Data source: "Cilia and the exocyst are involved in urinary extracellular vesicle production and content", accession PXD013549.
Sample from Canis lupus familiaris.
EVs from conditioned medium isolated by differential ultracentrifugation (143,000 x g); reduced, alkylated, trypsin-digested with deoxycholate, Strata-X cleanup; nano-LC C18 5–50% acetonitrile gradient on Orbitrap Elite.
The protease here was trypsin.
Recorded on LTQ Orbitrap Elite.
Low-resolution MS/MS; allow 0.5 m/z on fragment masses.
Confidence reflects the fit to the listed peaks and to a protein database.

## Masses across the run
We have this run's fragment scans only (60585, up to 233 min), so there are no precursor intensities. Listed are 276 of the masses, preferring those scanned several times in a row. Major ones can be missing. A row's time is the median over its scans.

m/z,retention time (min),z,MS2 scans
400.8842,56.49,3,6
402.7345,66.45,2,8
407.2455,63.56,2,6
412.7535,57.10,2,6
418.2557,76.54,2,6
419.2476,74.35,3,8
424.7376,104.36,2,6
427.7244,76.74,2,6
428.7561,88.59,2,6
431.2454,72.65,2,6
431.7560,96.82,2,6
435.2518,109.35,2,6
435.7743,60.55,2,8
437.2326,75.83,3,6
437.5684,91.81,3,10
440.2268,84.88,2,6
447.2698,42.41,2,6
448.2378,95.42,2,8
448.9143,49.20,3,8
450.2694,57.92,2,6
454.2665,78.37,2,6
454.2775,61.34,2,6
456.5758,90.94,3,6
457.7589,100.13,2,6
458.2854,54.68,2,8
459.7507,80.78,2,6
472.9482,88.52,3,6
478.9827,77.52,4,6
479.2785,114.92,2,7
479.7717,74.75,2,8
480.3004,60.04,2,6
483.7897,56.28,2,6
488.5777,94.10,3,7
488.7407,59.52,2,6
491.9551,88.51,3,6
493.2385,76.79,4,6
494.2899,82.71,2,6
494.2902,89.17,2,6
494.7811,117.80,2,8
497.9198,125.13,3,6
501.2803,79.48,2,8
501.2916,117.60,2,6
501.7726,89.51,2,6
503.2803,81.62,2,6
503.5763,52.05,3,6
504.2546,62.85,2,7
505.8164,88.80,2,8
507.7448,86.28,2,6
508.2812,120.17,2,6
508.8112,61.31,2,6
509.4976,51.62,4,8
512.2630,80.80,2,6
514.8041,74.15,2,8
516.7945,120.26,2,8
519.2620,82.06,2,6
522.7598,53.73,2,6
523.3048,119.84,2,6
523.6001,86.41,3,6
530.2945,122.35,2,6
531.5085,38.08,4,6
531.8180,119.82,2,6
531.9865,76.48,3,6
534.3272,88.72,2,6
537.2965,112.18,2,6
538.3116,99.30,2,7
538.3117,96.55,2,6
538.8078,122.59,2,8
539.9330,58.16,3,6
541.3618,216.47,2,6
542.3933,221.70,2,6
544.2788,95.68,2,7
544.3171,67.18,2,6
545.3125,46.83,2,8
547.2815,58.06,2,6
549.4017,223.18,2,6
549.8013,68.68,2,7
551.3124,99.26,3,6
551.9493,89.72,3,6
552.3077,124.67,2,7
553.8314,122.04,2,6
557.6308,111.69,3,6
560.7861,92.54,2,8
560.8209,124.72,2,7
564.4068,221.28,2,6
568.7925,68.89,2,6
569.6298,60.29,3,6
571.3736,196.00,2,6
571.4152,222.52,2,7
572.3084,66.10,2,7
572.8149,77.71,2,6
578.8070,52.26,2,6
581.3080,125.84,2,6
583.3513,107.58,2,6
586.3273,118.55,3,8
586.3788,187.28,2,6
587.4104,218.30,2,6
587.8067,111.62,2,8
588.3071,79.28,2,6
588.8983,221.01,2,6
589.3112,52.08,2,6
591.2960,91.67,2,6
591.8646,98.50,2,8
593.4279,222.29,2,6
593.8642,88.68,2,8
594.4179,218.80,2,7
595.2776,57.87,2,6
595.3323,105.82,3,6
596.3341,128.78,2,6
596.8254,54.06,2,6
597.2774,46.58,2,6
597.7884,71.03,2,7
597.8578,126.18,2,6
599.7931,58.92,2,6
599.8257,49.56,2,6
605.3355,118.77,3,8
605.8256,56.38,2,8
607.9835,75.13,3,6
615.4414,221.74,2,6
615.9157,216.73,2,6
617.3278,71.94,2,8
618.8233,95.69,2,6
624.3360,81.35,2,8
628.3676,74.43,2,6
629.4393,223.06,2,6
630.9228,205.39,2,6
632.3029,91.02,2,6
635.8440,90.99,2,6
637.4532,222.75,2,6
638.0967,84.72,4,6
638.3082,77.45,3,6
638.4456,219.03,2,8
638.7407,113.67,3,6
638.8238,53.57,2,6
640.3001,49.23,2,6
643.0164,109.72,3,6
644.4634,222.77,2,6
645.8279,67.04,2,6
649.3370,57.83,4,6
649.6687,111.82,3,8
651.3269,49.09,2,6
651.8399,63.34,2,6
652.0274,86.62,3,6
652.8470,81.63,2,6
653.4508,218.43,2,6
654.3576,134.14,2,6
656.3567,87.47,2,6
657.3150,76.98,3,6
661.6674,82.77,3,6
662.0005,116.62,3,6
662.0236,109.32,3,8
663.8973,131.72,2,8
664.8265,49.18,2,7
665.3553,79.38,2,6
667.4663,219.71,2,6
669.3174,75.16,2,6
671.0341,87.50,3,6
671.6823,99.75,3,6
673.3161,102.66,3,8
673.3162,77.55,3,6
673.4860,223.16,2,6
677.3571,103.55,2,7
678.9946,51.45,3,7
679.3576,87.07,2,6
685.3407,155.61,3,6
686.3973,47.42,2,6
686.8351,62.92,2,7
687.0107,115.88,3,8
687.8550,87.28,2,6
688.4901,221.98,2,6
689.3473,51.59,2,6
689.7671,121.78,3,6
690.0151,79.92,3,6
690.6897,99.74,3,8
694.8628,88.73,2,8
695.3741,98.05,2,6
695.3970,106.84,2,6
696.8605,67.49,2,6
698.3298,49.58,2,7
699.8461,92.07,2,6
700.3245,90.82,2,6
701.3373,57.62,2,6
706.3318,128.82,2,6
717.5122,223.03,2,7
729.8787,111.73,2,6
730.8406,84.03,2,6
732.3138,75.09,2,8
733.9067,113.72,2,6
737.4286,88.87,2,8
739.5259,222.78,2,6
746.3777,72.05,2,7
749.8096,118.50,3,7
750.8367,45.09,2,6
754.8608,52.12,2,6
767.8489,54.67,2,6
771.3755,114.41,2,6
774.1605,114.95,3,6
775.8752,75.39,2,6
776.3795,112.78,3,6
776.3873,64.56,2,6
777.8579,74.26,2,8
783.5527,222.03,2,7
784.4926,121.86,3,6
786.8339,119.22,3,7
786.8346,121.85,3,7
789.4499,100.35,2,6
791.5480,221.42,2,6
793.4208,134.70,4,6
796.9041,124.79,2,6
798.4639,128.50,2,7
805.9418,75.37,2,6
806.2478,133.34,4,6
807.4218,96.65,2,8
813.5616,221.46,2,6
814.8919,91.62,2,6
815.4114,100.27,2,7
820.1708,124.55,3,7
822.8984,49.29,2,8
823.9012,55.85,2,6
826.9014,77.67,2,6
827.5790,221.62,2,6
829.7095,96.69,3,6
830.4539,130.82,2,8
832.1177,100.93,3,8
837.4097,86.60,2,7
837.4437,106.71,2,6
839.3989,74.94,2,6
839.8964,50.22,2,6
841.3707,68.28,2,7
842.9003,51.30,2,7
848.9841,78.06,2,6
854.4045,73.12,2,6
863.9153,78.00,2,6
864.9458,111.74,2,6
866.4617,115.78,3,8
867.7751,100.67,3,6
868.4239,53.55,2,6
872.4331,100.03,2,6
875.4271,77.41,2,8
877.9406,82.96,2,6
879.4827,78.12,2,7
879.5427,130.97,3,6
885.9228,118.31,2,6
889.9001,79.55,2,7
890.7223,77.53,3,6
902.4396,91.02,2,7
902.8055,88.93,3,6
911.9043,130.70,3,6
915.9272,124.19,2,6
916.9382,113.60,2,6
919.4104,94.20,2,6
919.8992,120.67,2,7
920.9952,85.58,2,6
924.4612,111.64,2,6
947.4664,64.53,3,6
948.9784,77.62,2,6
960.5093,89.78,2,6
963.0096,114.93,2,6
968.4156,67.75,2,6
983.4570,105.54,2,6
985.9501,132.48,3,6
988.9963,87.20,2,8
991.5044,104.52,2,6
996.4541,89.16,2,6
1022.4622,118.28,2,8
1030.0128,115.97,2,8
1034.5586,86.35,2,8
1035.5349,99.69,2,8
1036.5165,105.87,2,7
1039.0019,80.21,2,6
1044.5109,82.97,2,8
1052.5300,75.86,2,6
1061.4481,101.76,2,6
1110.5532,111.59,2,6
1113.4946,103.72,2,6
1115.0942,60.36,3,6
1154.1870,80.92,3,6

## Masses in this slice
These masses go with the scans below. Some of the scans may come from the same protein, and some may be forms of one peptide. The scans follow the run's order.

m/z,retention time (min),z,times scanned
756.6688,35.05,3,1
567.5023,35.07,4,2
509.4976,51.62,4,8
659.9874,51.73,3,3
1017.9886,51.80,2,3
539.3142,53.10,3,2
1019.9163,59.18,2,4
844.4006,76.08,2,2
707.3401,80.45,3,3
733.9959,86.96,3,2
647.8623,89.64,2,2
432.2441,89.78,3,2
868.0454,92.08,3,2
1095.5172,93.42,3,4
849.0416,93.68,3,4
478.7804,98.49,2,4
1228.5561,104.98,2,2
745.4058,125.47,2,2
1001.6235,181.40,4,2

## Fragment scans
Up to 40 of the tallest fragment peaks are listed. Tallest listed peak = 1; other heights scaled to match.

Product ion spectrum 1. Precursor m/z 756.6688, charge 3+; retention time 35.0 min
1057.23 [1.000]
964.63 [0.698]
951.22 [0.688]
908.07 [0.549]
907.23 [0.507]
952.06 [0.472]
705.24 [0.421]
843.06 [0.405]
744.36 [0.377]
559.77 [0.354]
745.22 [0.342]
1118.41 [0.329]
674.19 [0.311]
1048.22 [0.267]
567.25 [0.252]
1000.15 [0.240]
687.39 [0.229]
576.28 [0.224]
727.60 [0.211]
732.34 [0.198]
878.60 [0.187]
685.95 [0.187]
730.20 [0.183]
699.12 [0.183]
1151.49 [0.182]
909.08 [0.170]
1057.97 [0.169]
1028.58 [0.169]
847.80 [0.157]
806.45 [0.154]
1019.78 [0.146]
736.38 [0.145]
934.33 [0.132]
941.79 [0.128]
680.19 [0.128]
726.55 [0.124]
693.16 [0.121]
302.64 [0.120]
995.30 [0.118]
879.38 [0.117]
Shortlist:
1. ATGHSGGGC(cam)ISQGQSYDTDRGR isolated at M+1, 85%
Assignments: y18(2+) 951.22, y17(2+) 907.23, y20(2+) 1048.22, y20(3+) 699.12, y19(2+) 1019.78, y19(3+) 680.19, b15(2+) or y20-H2O(3+) 693.16, y5(2+) 302.64

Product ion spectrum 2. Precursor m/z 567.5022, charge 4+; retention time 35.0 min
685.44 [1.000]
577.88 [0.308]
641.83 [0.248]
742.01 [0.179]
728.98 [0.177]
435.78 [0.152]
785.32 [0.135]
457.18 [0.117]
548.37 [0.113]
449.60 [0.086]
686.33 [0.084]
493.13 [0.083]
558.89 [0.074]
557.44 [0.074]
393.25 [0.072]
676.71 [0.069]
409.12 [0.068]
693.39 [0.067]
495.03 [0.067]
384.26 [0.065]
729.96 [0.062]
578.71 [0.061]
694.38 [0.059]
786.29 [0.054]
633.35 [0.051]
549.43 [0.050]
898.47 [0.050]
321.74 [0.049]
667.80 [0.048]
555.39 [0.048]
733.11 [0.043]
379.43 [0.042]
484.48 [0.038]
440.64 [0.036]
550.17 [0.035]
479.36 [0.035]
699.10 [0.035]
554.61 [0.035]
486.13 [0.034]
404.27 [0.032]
Shortlist:
1. ATGHSGGGC(cam)ISQGQSYDTDRGR, 90%
Assignments: y12(2+) 685.44, y10(2+) 577.88, y11(2+) 641.83, y13(2+) 742.01, b9 785.32, y12(3+) 457.18, b12-H2O(2+) or y14(3+) 548.37, b10(2+) 449.60, b11(2+) or b6-H2O 493.13, b12(2+) 557.44, b9 isotope 786.29

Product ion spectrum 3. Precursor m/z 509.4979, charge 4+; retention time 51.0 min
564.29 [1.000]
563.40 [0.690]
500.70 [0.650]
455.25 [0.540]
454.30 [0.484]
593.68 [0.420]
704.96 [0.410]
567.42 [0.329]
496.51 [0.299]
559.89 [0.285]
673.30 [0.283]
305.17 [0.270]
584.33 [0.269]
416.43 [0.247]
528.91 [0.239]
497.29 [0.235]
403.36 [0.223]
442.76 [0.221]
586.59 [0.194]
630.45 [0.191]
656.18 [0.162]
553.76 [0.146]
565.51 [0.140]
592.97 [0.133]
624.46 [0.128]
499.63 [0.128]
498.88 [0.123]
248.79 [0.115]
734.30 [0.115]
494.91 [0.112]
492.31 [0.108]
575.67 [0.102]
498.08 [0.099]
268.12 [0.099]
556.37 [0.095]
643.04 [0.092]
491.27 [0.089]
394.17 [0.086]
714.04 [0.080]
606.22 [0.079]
Shortlist:
1. (cam)-QQTQHAVEGDC(cam)DIHVLK, 55%
2. QQTQH(cam)AVEGDC(cam)DIHVLK, 10%
Same sequence; the site is what is uncertain.
Assignments (best match): y8(2+) 500.70, y10(2+) 593.68, b12-H2O(2+) 704.96, b10-H2O(2+) 567.42, y4 496.51, y9(2+) 528.91, b11(2+) 656.18, y4(2+) 248.79, b6-NH3 734.30, y11(2+) 643.04, b12(2+) 714.04

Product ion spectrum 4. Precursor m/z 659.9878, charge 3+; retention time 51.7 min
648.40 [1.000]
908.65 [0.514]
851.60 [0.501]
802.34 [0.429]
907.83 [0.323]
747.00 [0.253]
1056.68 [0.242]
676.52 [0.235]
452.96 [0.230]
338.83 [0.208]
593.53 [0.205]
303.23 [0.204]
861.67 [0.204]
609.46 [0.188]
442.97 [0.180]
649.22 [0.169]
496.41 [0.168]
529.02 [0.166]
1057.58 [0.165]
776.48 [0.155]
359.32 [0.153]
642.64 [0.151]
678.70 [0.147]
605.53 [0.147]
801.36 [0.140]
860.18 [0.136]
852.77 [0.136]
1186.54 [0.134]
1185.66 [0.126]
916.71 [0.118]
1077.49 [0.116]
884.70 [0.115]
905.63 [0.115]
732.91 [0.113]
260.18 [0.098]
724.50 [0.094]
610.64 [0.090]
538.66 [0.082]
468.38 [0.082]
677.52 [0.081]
Shortlist:
1. QQTQHAVEGDC(cam)DIHVLK, 99%
Assignments: b16-H2O(2+) or b16-NH3(2+) 907.83, y13(2+) 747.00, y9 1056.68, b12-H2O(2+) or b6-H2O 676.52, b8-H2O(2+) or y12(3+) 452.96, y10(2+) 593.53, y15(2+) 861.67, y5 609.46, y7(2+) 442.97, y4 496.41, y9(2+) 529.02, y9 isotope 1057.58, b7-NH3 776.48, y3 359.32, y12(2+) 678.70, b14-H2O(2+) 801.36, b15(2+) 860.18, y10 1185.66, b16(2+) or y16-H2O(2+) 916.71, y7 884.70, b13-H2O(2+) 732.91, y2 260.18, y6 724.50, y5 isotope 610.64, b4-H2O 468.38

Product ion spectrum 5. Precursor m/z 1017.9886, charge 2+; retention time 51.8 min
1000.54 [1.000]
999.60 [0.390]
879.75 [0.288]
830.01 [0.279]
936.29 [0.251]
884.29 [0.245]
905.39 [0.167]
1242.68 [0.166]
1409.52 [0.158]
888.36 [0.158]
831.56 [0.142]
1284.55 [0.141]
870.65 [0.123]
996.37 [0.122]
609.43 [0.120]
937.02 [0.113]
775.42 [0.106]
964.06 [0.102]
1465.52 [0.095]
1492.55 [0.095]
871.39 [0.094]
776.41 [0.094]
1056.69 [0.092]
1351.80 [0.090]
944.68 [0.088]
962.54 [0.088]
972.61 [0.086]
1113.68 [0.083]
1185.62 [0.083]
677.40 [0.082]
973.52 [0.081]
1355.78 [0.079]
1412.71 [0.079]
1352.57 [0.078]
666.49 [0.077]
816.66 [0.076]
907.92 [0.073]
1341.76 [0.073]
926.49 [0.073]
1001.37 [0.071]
Shortlist:
1. QQTQHAVEGD(cam)C(cam)DIHVLK, 45%
2. QQTQHAVEGDC(cam)DIH(cam)VLK, 15%
3. QQTQHAVE(cam)GDC(cam)DIHVLK, 10%
Same sequence; the site is what is uncertain.
Assignments (best match): y7 884.29, b8-NH3 905.39, y10 1242.68, b12-NH3 1409.52, y5 609.43, b7-H2O or y13(2+) 775.42, y8 1056.69, b9-NH3 962.54, y9 1113.68, b6-NH3 677.40, y12 1412.71, a6 666.49, y11 1341.76

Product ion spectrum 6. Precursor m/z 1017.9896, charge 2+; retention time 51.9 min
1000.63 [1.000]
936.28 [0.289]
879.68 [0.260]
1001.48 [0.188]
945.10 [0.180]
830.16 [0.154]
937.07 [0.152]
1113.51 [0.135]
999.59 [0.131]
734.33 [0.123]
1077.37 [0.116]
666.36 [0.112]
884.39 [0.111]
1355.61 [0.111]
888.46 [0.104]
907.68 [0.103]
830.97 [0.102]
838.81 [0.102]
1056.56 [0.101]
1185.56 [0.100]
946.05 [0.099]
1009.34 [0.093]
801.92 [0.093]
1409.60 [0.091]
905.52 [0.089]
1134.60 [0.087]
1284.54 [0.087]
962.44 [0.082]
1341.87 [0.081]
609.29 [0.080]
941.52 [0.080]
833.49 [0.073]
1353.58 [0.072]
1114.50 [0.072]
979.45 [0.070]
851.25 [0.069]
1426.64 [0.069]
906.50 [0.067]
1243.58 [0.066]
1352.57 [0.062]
Shortlist:
1. (cam)-QQTQHAVEGDC(cam)DIHVLK, 40%
2. QQTQH(cam)AVEGDC(cam)DIHVLK, 30%
Same sequence; the site is what is uncertain.
Assignments (best match): b16(2+) 945.10, y8 999.59, b6-NH3 734.33, y7 884.39, y12 1355.61, b15(2+) 888.46, y9 1056.56, y10 1185.56, b12-NH3 1409.60, b10-NH3 1134.60, y11 1284.54, b8-NH3 962.44, y5 609.29, b7-NH3 833.49, b8 979.45, b12 1426.64

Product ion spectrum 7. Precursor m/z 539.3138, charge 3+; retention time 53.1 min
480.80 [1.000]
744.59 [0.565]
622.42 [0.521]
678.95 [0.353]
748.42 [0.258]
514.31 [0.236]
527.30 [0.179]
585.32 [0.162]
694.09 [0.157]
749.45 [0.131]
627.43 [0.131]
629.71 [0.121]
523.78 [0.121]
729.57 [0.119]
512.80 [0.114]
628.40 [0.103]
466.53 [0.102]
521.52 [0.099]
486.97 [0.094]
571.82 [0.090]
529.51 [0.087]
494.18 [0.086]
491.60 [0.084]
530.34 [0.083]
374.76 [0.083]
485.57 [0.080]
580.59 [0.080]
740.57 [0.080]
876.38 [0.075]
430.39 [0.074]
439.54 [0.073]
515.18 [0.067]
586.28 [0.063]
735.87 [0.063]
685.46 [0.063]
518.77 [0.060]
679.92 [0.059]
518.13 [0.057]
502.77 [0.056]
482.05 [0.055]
Shortlist:
1. KTQVGLIQYANKPR, 99%
Assignments: y13(2+) 744.59, y6 748.42, y4 or b5 514.31, y5 585.32, y12(2+) 694.09, y6 isotope 749.45, b6 627.43, y6(2+) 374.76, y10(2+) 580.59, b7 740.57, y7 876.38, y5 isotope 586.28

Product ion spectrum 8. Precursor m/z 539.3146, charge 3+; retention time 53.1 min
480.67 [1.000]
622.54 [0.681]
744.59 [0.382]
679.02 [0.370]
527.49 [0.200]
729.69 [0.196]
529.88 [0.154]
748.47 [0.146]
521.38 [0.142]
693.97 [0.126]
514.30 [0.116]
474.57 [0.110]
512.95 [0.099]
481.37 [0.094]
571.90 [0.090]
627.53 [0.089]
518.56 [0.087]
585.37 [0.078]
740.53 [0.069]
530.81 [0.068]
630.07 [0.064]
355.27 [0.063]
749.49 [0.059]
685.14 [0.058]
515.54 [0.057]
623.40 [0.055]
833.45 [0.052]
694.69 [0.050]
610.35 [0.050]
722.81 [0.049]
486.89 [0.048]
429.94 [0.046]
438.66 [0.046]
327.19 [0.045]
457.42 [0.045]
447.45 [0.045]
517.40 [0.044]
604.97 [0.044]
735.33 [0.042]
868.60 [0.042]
The same precursor as scan 7 and at about the same time. Recurring here: that scan's b6, b7, y5, y6, y12(2+) and y13(2+).
Shortlist:
1. KTQVGLIQYANKPR, 99%
Assignments: y13(2+) 744.59, y6 748.47, y12(2+) 693.97, y4 or b5 514.30, b13(3+) 481.37, b6 627.53, y5 585.37, b7 740.53, y11(2+) 630.07, y6 isotope 749.49, b6-NH3 610.35, b4 457.42, b8 868.60

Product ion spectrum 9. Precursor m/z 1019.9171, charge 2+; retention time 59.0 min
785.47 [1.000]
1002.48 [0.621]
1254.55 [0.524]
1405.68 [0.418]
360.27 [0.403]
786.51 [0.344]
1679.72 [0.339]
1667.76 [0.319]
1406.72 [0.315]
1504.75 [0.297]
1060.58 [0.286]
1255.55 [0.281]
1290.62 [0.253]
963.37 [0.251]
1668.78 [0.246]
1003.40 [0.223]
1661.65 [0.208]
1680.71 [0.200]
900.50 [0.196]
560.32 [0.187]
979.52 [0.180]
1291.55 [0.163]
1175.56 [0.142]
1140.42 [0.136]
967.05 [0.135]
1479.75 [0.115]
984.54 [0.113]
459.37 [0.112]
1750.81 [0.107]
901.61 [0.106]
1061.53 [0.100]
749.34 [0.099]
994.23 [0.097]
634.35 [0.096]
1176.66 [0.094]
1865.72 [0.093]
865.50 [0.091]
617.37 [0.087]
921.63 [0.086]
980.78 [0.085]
Shortlist:
1. NPC(cam)YVDDDC(cam)DPQTVANR, 99%
Assignments: y7 785.47, b10 1254.55, y12 1405.68, y3 360.27, y7 isotope 786.51, b14 1679.72, y14 1667.76, y12 isotope 1406.72, y13 1504.75, y9 1060.58, b10 isotope 1255.55, y11 1290.62, y14 isotope 1668.78, b14-H2O 1661.65, b14 isotope 1680.71, y8 900.50, y5 560.32, b8 979.52, y11 isotope 1291.55, y10 1175.56, y4 459.37, b15 1750.81, y8 isotope 901.61, y9 isotope 1061.53, b6 749.34, b5 634.35, y10 isotope 1176.66, b5-NH3 617.37

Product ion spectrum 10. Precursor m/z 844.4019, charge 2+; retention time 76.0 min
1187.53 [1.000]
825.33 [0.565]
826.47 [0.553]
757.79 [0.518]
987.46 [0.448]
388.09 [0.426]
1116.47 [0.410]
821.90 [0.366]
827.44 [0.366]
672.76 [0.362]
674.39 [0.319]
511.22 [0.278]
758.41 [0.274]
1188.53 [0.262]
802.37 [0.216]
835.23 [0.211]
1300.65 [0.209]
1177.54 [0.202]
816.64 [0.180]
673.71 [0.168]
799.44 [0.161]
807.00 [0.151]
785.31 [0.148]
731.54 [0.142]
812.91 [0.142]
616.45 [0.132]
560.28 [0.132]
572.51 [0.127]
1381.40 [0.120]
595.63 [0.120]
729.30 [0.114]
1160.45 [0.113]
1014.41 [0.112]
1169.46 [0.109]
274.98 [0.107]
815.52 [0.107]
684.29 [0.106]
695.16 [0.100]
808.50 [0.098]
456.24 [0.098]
Shortlist:
1. C(cam)NLLAEK(cam)QYGFC(cam)K, 70%
Assignments: y9 1187.53, y7 987.46, b3 388.09, y8 1116.47, y5 674.39, y4 511.22, y9 isotope 1188.53, y6 802.37, precursor-H2O(2+) 835.23, y10 1300.65, b9 1177.54, y6-NH3 785.31, b9-NH3 1160.45, b8 1014.41, y9-H2O 1169.46, b2 274.98, b6-NH3 684.29

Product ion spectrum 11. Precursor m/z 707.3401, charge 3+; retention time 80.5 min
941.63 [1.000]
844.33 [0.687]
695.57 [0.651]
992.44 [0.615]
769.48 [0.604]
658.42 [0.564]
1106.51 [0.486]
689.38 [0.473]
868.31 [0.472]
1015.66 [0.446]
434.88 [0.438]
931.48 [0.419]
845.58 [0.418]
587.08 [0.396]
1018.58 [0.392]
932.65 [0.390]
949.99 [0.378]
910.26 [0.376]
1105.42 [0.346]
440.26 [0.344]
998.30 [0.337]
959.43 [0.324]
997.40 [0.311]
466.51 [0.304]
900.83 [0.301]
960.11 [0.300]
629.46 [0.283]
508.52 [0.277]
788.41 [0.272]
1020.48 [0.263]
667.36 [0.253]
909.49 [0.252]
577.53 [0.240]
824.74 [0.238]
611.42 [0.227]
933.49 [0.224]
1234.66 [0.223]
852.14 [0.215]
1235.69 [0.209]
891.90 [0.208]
Shortlist:
1. HTFSGVASVESSSGEAFHVGK, 99%
Assignments: y19(2+) 941.63, y8 844.33, y20(2+) 992.44, y6 658.42, y18(2+) 868.31, b10 1015.66, y9 931.48, y10 1018.58, y11 1105.42, y4 440.26, b19(2+) 959.43, b6 629.46, b10(2+) 508.52, y13(2+) or b14(2+) 667.36, b18(2+) 909.49, y17(2+) 824.74, b6-H2O 611.42, y12 1234.66, y12 isotope 1235.69

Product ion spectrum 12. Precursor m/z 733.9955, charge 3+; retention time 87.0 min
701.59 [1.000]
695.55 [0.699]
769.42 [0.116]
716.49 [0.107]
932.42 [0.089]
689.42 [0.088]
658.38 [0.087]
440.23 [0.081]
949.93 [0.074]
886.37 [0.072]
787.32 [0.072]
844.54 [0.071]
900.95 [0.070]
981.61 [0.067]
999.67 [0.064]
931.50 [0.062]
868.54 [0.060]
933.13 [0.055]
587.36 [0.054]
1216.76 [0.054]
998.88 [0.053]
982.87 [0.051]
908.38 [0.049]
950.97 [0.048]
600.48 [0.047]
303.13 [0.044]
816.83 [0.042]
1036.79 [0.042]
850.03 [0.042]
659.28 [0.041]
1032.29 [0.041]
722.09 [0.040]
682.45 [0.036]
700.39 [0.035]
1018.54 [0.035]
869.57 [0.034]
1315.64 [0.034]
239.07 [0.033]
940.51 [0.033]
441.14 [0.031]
Against scan 11, the neutral mass is about 79.97 Da heavier. Shared peaks include scan 11's y4, y6, y8 and y9. Shifted by that mass, divided by the ion's charge: scan 11's y18(2+) to 908.38, y19(2+) to 981.61.
Shortlist:
1. HTFSGVASVES(ph)SSGEAFHVGK, 70%
2. HTFSGVAS(ph)VESSSGEAFHVGK, 15%
3. HTFSGVASVESS(ph)SGEAFHVGK, 10%
Same sequence; the site is what is uncertain.
Assignments (best match): precursor-H3PO4(3+) 701.59, y7-H2O or b8-H2O 769.42, y19-H3PO4(2+) 932.42, y6 658.38, y4 440.23, b19-H3PO4(2+) 949.93, b9 886.37, y8 844.54, y19(2+) 981.61, y9 931.50, y5 587.36, b19(2+) 998.88, y20-H3PO4(2+) 982.87, y18(2+) 908.38, y3 303.13, y6 isotope 659.28, b7 700.39, b2 239.07, b18-H2O(2+) 940.51, y4 isotope 441.14

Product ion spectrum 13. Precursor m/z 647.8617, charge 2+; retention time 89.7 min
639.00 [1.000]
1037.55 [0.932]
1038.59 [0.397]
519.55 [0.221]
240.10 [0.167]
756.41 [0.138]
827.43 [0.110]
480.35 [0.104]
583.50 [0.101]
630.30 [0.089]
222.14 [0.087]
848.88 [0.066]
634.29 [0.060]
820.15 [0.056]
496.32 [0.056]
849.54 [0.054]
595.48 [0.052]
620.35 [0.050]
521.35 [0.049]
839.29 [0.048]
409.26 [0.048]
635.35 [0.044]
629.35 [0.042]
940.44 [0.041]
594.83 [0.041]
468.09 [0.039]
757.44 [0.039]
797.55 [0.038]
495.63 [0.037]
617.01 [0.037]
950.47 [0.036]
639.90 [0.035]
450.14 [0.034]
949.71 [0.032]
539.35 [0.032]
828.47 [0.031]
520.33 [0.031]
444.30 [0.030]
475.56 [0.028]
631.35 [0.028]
Shortlist:
1. EKPLALYAFSR, 99%
Assignments: precursor-H2O(2+) 639.00, y9 1037.55, y9 isotope 1038.59, y9(2+) 519.55, b2-H2O 240.10, y6 756.41, y7 827.43, y4 480.35, y10(2+) 583.50, b6-H2O 634.29, b5-H2O 521.35, y3 409.26, y8 940.44, y6 isotope 757.44, b7-H2O 797.55, b5 539.35, y7 isotope 828.47

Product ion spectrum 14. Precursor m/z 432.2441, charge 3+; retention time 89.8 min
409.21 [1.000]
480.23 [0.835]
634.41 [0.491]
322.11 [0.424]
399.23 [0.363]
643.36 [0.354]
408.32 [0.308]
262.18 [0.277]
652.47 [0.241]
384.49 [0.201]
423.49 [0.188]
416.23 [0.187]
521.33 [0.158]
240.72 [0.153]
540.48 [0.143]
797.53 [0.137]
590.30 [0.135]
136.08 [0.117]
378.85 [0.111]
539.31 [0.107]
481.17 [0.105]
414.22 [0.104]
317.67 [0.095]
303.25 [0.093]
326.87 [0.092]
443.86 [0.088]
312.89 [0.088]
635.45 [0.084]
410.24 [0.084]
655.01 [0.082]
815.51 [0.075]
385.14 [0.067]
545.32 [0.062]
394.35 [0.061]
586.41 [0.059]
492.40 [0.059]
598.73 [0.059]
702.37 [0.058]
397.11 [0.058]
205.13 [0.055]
The same neutral mass as scan 13, at another charge and at about the same time. The peaks in common include scan 13's b5, y3 and y4.
Shortlist:
1. EKPLALYAFSR, 99%
Assignments: y3 409.21, y4 480.23, b6-H2O 634.41, y5(2+) 322.11, b7-H2O(2+) 399.23, y5 643.36, b7(2+) 408.32, y2 262.18, b6 652.47, b5-H2O 521.33, y4(2+) 240.72, immonium Y 136.08, y6(2+) 378.85, b5 539.31, y4 isotope 481.17, y7(2+) 414.22, b6-H2O(2+) 317.67, b6(2+) 326.87, b8(2+) 443.86, b6-H2O isotope 635.45, y3 isotope 410.24, b7 815.51, y3(2+) 205.13

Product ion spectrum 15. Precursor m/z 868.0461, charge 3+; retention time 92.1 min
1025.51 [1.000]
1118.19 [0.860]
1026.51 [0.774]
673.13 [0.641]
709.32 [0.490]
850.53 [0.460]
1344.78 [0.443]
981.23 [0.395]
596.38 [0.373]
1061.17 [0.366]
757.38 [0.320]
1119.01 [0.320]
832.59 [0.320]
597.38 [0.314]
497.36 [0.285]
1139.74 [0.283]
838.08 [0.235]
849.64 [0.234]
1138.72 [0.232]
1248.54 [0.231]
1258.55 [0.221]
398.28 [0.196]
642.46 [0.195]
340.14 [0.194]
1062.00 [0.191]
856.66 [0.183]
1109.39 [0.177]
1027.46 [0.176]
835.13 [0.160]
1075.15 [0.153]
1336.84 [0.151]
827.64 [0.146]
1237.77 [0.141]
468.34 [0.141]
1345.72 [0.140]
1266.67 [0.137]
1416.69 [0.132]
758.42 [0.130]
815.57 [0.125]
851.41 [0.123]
Shortlist:
1. (cam)-YFNC(cam)GQTC(cam)VAPDYVLC(cam)SPHTR, 35%
Assignments: y19(2+) 1118.19, y11(2+) 673.13, y11 1344.78, y17(2+) 981.23, y18(2+) 1061.17, y6 757.38, y5 597.38, y14(2+) 838.08, b10 1258.55, a2 340.14, y11 isotope 1345.72, y6 isotope 758.42

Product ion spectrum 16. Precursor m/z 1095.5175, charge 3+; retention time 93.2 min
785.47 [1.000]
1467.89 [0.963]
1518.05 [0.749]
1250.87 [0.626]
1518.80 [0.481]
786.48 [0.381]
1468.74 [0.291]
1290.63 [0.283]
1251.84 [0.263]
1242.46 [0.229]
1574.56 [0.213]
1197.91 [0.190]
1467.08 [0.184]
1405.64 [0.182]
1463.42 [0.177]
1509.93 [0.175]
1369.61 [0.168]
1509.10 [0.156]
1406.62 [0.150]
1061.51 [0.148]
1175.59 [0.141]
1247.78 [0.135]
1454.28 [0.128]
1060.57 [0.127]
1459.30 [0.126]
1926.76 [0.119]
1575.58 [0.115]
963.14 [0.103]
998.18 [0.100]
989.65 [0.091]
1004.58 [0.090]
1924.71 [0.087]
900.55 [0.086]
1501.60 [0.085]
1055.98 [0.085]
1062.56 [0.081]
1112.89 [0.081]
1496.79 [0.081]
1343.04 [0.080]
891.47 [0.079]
Relative to scan 9, the neutral mass is about 1245.71 Da heavier. Recurring here: that scan's y7, y8, y9, y10, y11 and y12.
Shortlist:
1. HLTPVTLELGGKNPC(cam)YVDDDC(cam)DPQTVANR, 99%
Assignments: y7 785.47, y27(2+) 1518.05, b22(2+) 1250.87, y7 isotope 786.48, y11 1290.63, y28(2+) 1574.56, y21(2+) 1197.91, y26(2+) 1467.08, y12 1405.64, b26(2+) 1463.42, y12 isotope 1406.62, y10 1175.59, b26-H2O(2+) 1454.28, y9 1060.57, y16(2+) 963.14, b18(2+) 998.18, b9 1004.58, y16 1924.71, y8 900.55, b19(2+) 1055.98, y19(2+) or b20(2+) 1112.89, b8 891.47

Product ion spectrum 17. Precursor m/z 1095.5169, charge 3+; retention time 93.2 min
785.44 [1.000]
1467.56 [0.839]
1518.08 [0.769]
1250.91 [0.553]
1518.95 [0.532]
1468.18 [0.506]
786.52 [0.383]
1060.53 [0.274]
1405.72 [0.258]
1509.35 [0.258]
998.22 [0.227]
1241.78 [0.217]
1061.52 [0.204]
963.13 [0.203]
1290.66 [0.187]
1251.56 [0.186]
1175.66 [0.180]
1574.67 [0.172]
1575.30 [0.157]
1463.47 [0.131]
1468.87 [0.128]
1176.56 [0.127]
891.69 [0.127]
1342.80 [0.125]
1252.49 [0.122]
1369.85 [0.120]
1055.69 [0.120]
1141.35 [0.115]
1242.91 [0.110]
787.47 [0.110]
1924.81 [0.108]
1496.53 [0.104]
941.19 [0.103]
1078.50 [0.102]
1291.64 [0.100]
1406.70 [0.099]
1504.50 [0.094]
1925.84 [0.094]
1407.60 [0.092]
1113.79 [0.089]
Same precursor as scan 16 and at about the same time. Shared peaks include scan 16's y10, y11, y12, y16, y16(2+), y26(2+), y27(2+) and y28(2+).
Shortlist:
1. HLTPVTLELGGKNPC(cam)YVDDDC(cam)DPQTVANR, 99%
Assignments: y7 785.44, y26(2+) 1467.56, y27(2+) 1518.08, b22(2+) 1250.91, y7 isotope 786.52, y9 1060.53, y12 1405.72, b18(2+) 998.22, b22-H2O(2+) 1241.78, y9 isotope 1061.52, y16(2+) 963.13, y11 1290.66, y10 1175.66, y28(2+) 1574.67, b26(2+) 1463.47, y10 isotope 1176.56, b8 891.69, b13-H2O 1342.80, b19(2+) 1055.69, y20(2+) 1141.35, y16 1924.81, y11 isotope 1291.64, y12 isotope 1406.70, y13 1504.50, y16 isotope 1925.84

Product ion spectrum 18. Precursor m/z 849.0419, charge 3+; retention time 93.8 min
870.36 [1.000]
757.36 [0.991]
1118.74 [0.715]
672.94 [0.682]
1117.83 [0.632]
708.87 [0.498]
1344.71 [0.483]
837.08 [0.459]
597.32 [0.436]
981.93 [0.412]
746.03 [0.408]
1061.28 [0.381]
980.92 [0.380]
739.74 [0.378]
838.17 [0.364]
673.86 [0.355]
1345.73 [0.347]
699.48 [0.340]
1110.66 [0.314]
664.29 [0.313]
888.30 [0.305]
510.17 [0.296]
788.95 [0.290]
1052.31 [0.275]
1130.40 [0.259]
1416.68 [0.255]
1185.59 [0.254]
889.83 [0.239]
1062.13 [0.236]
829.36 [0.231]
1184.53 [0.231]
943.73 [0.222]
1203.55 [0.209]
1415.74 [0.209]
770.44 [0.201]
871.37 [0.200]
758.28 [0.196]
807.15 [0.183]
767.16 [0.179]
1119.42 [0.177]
Shortlist:
1. YFNC(cam)GQTC(cam)VAPDYVLC(cam)SPHTR, 99%
Assignments: y7 870.36, y6 757.36, y11(2+) 672.94, y19(2+) 1117.83, y11 1344.71, y5 597.32, y19(3+) 746.03, y18(2+) 1061.28, y17(2+) 980.92, y11 isotope 1345.73, y15(2+) 888.30, y4 510.17, b13(2+) 788.95, b9 1130.40, y12 1415.74, y6 isotope 758.28

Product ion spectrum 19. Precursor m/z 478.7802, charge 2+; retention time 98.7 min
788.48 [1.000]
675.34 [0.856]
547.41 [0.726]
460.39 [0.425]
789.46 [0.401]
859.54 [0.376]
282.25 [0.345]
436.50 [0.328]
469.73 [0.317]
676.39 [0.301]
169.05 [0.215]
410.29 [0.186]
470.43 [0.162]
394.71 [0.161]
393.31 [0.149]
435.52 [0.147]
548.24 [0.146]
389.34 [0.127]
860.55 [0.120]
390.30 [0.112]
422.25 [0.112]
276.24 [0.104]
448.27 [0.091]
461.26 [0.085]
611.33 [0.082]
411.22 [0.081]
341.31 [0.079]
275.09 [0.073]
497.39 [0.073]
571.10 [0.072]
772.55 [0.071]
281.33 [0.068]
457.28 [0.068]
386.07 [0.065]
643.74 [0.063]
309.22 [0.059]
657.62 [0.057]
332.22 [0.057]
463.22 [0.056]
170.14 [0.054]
Shortlist:
1. PALQSAITR, 99%
Assignments: y7 788.48, y6 675.34, y5 547.41, y4 460.39, y7 isotope 789.46, y8 859.54, b3 282.25, precursor-H2O(2+) 469.73, y6 isotope 676.39, b2 169.05, b4 410.29, y7(2+) 394.71, b4-NH3 393.31, y5 isotope 548.24, y3 389.34, y8 isotope 860.55, y2 276.24, y4 isotope 461.26, b5 497.39

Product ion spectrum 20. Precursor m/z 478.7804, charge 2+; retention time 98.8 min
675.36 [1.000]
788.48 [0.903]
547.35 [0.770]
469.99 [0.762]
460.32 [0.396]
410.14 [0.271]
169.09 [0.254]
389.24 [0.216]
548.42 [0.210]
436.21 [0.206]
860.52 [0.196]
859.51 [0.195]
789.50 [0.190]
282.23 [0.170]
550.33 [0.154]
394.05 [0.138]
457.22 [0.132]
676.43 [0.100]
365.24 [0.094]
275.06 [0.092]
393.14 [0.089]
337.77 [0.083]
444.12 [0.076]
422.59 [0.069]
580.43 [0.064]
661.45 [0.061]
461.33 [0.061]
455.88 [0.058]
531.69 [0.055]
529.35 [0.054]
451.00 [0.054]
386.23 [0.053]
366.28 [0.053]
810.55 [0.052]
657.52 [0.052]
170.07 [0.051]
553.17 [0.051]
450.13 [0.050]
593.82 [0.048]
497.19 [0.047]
The same precursor as scan 19 and at about the same time. The peaks in common include scan 19's b4, b5, y3, y4, y5, y6, y7 and y8.
Shortlist:
1. PALQSAITR, 99%
Assignments: y6 675.36, y7 788.48, y5 547.35, precursor-H2O(2+) 469.99, y4 460.32, b4 410.14, b2 169.09, y3 389.24, y5 isotope 548.42, y8 859.51, y7 isotope 789.50, b3 282.23, b6-H2O 550.33, y6 isotope 676.43, b4-NH3 393.14, y4 isotope 461.33, y5-H2O 529.35, y6-H2O 657.52, b5 497.19

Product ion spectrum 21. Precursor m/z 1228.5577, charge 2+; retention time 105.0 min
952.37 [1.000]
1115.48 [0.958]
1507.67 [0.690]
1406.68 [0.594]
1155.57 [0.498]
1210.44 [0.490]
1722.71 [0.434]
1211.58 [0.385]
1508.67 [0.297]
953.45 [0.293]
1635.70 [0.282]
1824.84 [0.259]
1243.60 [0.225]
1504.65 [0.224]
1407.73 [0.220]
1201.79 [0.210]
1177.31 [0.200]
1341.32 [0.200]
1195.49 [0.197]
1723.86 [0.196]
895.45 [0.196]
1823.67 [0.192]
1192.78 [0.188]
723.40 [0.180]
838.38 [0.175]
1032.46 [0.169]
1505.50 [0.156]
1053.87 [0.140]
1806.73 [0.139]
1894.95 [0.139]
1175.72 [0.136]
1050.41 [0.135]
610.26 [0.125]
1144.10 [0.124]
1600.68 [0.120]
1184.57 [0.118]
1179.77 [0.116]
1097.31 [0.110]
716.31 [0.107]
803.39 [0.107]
Shortlist:
1. AEMTEATSQTYQYGGDLTNTFK, 90%
Assignments: y9 952.37, y10 1115.48, y13 1507.67, y12 1406.68, y15 1722.71, y13 isotope 1508.67, y9 isotope 953.45, y14 1635.70, y16 isotope 1824.84, y11 1243.60, b13 1504.65, y12 isotope 1407.73, b11-H2O 1195.49, y15 isotope 1723.86, y8 895.45, y16 1823.67, y6 723.40, y7 838.38, b10-H2O 1032.46, b13 isotope 1505.50, y16-NH3 1806.73, y17 1894.95, b10 1050.41, y5 610.26, b15-H2O 1600.68, b7-H2O 716.31, b8-H2O 803.39

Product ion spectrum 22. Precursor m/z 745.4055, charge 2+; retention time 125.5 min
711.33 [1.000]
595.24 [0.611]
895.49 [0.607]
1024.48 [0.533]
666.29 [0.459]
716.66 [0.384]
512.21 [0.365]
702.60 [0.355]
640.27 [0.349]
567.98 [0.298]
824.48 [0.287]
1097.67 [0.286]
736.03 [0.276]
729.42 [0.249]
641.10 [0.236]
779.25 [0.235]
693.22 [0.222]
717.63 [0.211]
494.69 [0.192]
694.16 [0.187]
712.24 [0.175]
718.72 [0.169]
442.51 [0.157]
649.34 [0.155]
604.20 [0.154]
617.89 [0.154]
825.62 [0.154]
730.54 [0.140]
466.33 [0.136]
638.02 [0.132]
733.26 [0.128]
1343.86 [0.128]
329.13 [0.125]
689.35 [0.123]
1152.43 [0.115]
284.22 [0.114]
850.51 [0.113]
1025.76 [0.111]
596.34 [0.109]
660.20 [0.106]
Shortlist:
1. (pyro)-QLLQEALAQDLHK, 99%
Assignments: y6 711.33, b5 595.24, y8 895.49, y9 1024.48, b6 666.29, y4 512.21, y5 640.27, y7 824.48, b7 779.25, y6-H2O 693.22, y6 isotope 712.24, b6-NH3 649.34, y7 isotope 825.62, b4 466.33, y10 1152.43, y2 284.22, b8 850.51, b5 isotope 596.34

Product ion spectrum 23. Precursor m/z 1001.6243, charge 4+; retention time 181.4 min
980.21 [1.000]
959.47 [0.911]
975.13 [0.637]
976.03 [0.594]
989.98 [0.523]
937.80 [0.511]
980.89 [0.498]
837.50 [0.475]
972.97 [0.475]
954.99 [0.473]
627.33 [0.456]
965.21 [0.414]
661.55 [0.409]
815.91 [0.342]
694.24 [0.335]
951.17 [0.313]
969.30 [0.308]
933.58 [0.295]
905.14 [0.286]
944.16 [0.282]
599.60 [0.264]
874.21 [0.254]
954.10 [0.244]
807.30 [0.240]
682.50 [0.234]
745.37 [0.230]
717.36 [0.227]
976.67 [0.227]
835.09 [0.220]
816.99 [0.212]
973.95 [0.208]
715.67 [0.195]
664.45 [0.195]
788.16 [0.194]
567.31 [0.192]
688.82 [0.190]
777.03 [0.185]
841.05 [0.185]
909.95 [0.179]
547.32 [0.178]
Shortlist: unidentified

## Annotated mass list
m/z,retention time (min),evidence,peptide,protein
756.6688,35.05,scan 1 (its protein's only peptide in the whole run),ATGHSGGGC(cam)ISQGQSYDTDRGR isolated at M+1,FN3KRP (rests on one peptide)
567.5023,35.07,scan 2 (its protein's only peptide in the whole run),ATGHSGGGC(cam)ISQGQSYDTDRGR,FN3KRP (rests on one peptide)
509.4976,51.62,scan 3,(cam)-QQTQHAVEGDC(cam)DIHVLK (uncertain),"AHSG of Bos taurus, a contaminant, if the peptide is right"
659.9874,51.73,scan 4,QQTQHAVEGDC(cam)DIHVLK,"AHSG of Bos taurus, a contaminant"
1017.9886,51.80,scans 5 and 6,QQTQHAVEGD(cam)C(cam)DIHVLK (only a guess),"AHSG of Bos taurus, a contaminant, if the peptide is right"
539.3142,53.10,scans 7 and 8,KTQVGLIQYANKPR,ITGA2
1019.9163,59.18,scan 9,NPC(cam)YVDDDC(cam)DPQTVANR,ALDH3B1
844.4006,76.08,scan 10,C(cam)NLLAEK(cam)QYGFC(cam)K (uncertain),"AHSG of Bos taurus, a contaminant, if the peptide is right"
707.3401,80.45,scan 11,HTFSGVASVESSSGEAFHVGK,"AHSG of Bos taurus, a contaminant"
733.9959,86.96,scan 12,HTFSGVASVES(ph)SSGEAFHVGK (site uncertain),"AHSG of Bos taurus, a contaminant"
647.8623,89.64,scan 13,EKPLALYAFSR,ALDH3B1
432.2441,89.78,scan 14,EKPLALYAFSR,ALDH3B1
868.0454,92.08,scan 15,(cam)-YFNC(cam)GQTC(cam)VAPDYVLC(cam)SPHTR (only a guess),"ALDH3B1, if the peptide is right"
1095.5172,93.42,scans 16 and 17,HLTPVTLELGGKNPC(cam)YVDDDC(cam)DPQTVANR,ALDH3B1
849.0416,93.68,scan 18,YFNC(cam)GQTC(cam)VAPDYVLC(cam)SPHTR,ALDH3B1
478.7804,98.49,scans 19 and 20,PALQSAITR,ALDH3B1
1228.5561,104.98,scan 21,AEMTEATSQTYQYGGDLTNTFK,ITGA2
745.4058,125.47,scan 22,(pyro)-QLLQEALAQDLHK,ALDH3B1
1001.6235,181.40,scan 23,not assigned,-

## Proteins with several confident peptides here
- Scans 4, 11 and 12: 2 peptides of Alpha-2-HS-glycoprotein (AHSG, P12763, Bos taurus), a common contaminant. These scans cover residues 104-120 and 313-333 of its 359 residues. Scans 3, 5, 6 and 10 may belong here too.
- Scans 7, 8 and 21: 2 peptides of Integrin alpha-2 (ITGA2, A0A8C0S0G4). These scans cover residues 206-219 and 231-252 of its 1179 residues.
- Scans 9, 13, 14, 16, 17, 18, 19, 20 and 22: 6 peptides of aldehyde dehydrogenase [NAD(P)(+)] (ALDH3B1, A0A8I3N6Z5). These scans cover residues 170-182, 331-359, 365-385, 390-398 and 487-497 of its 675 residues. Scan 15 may belong here too.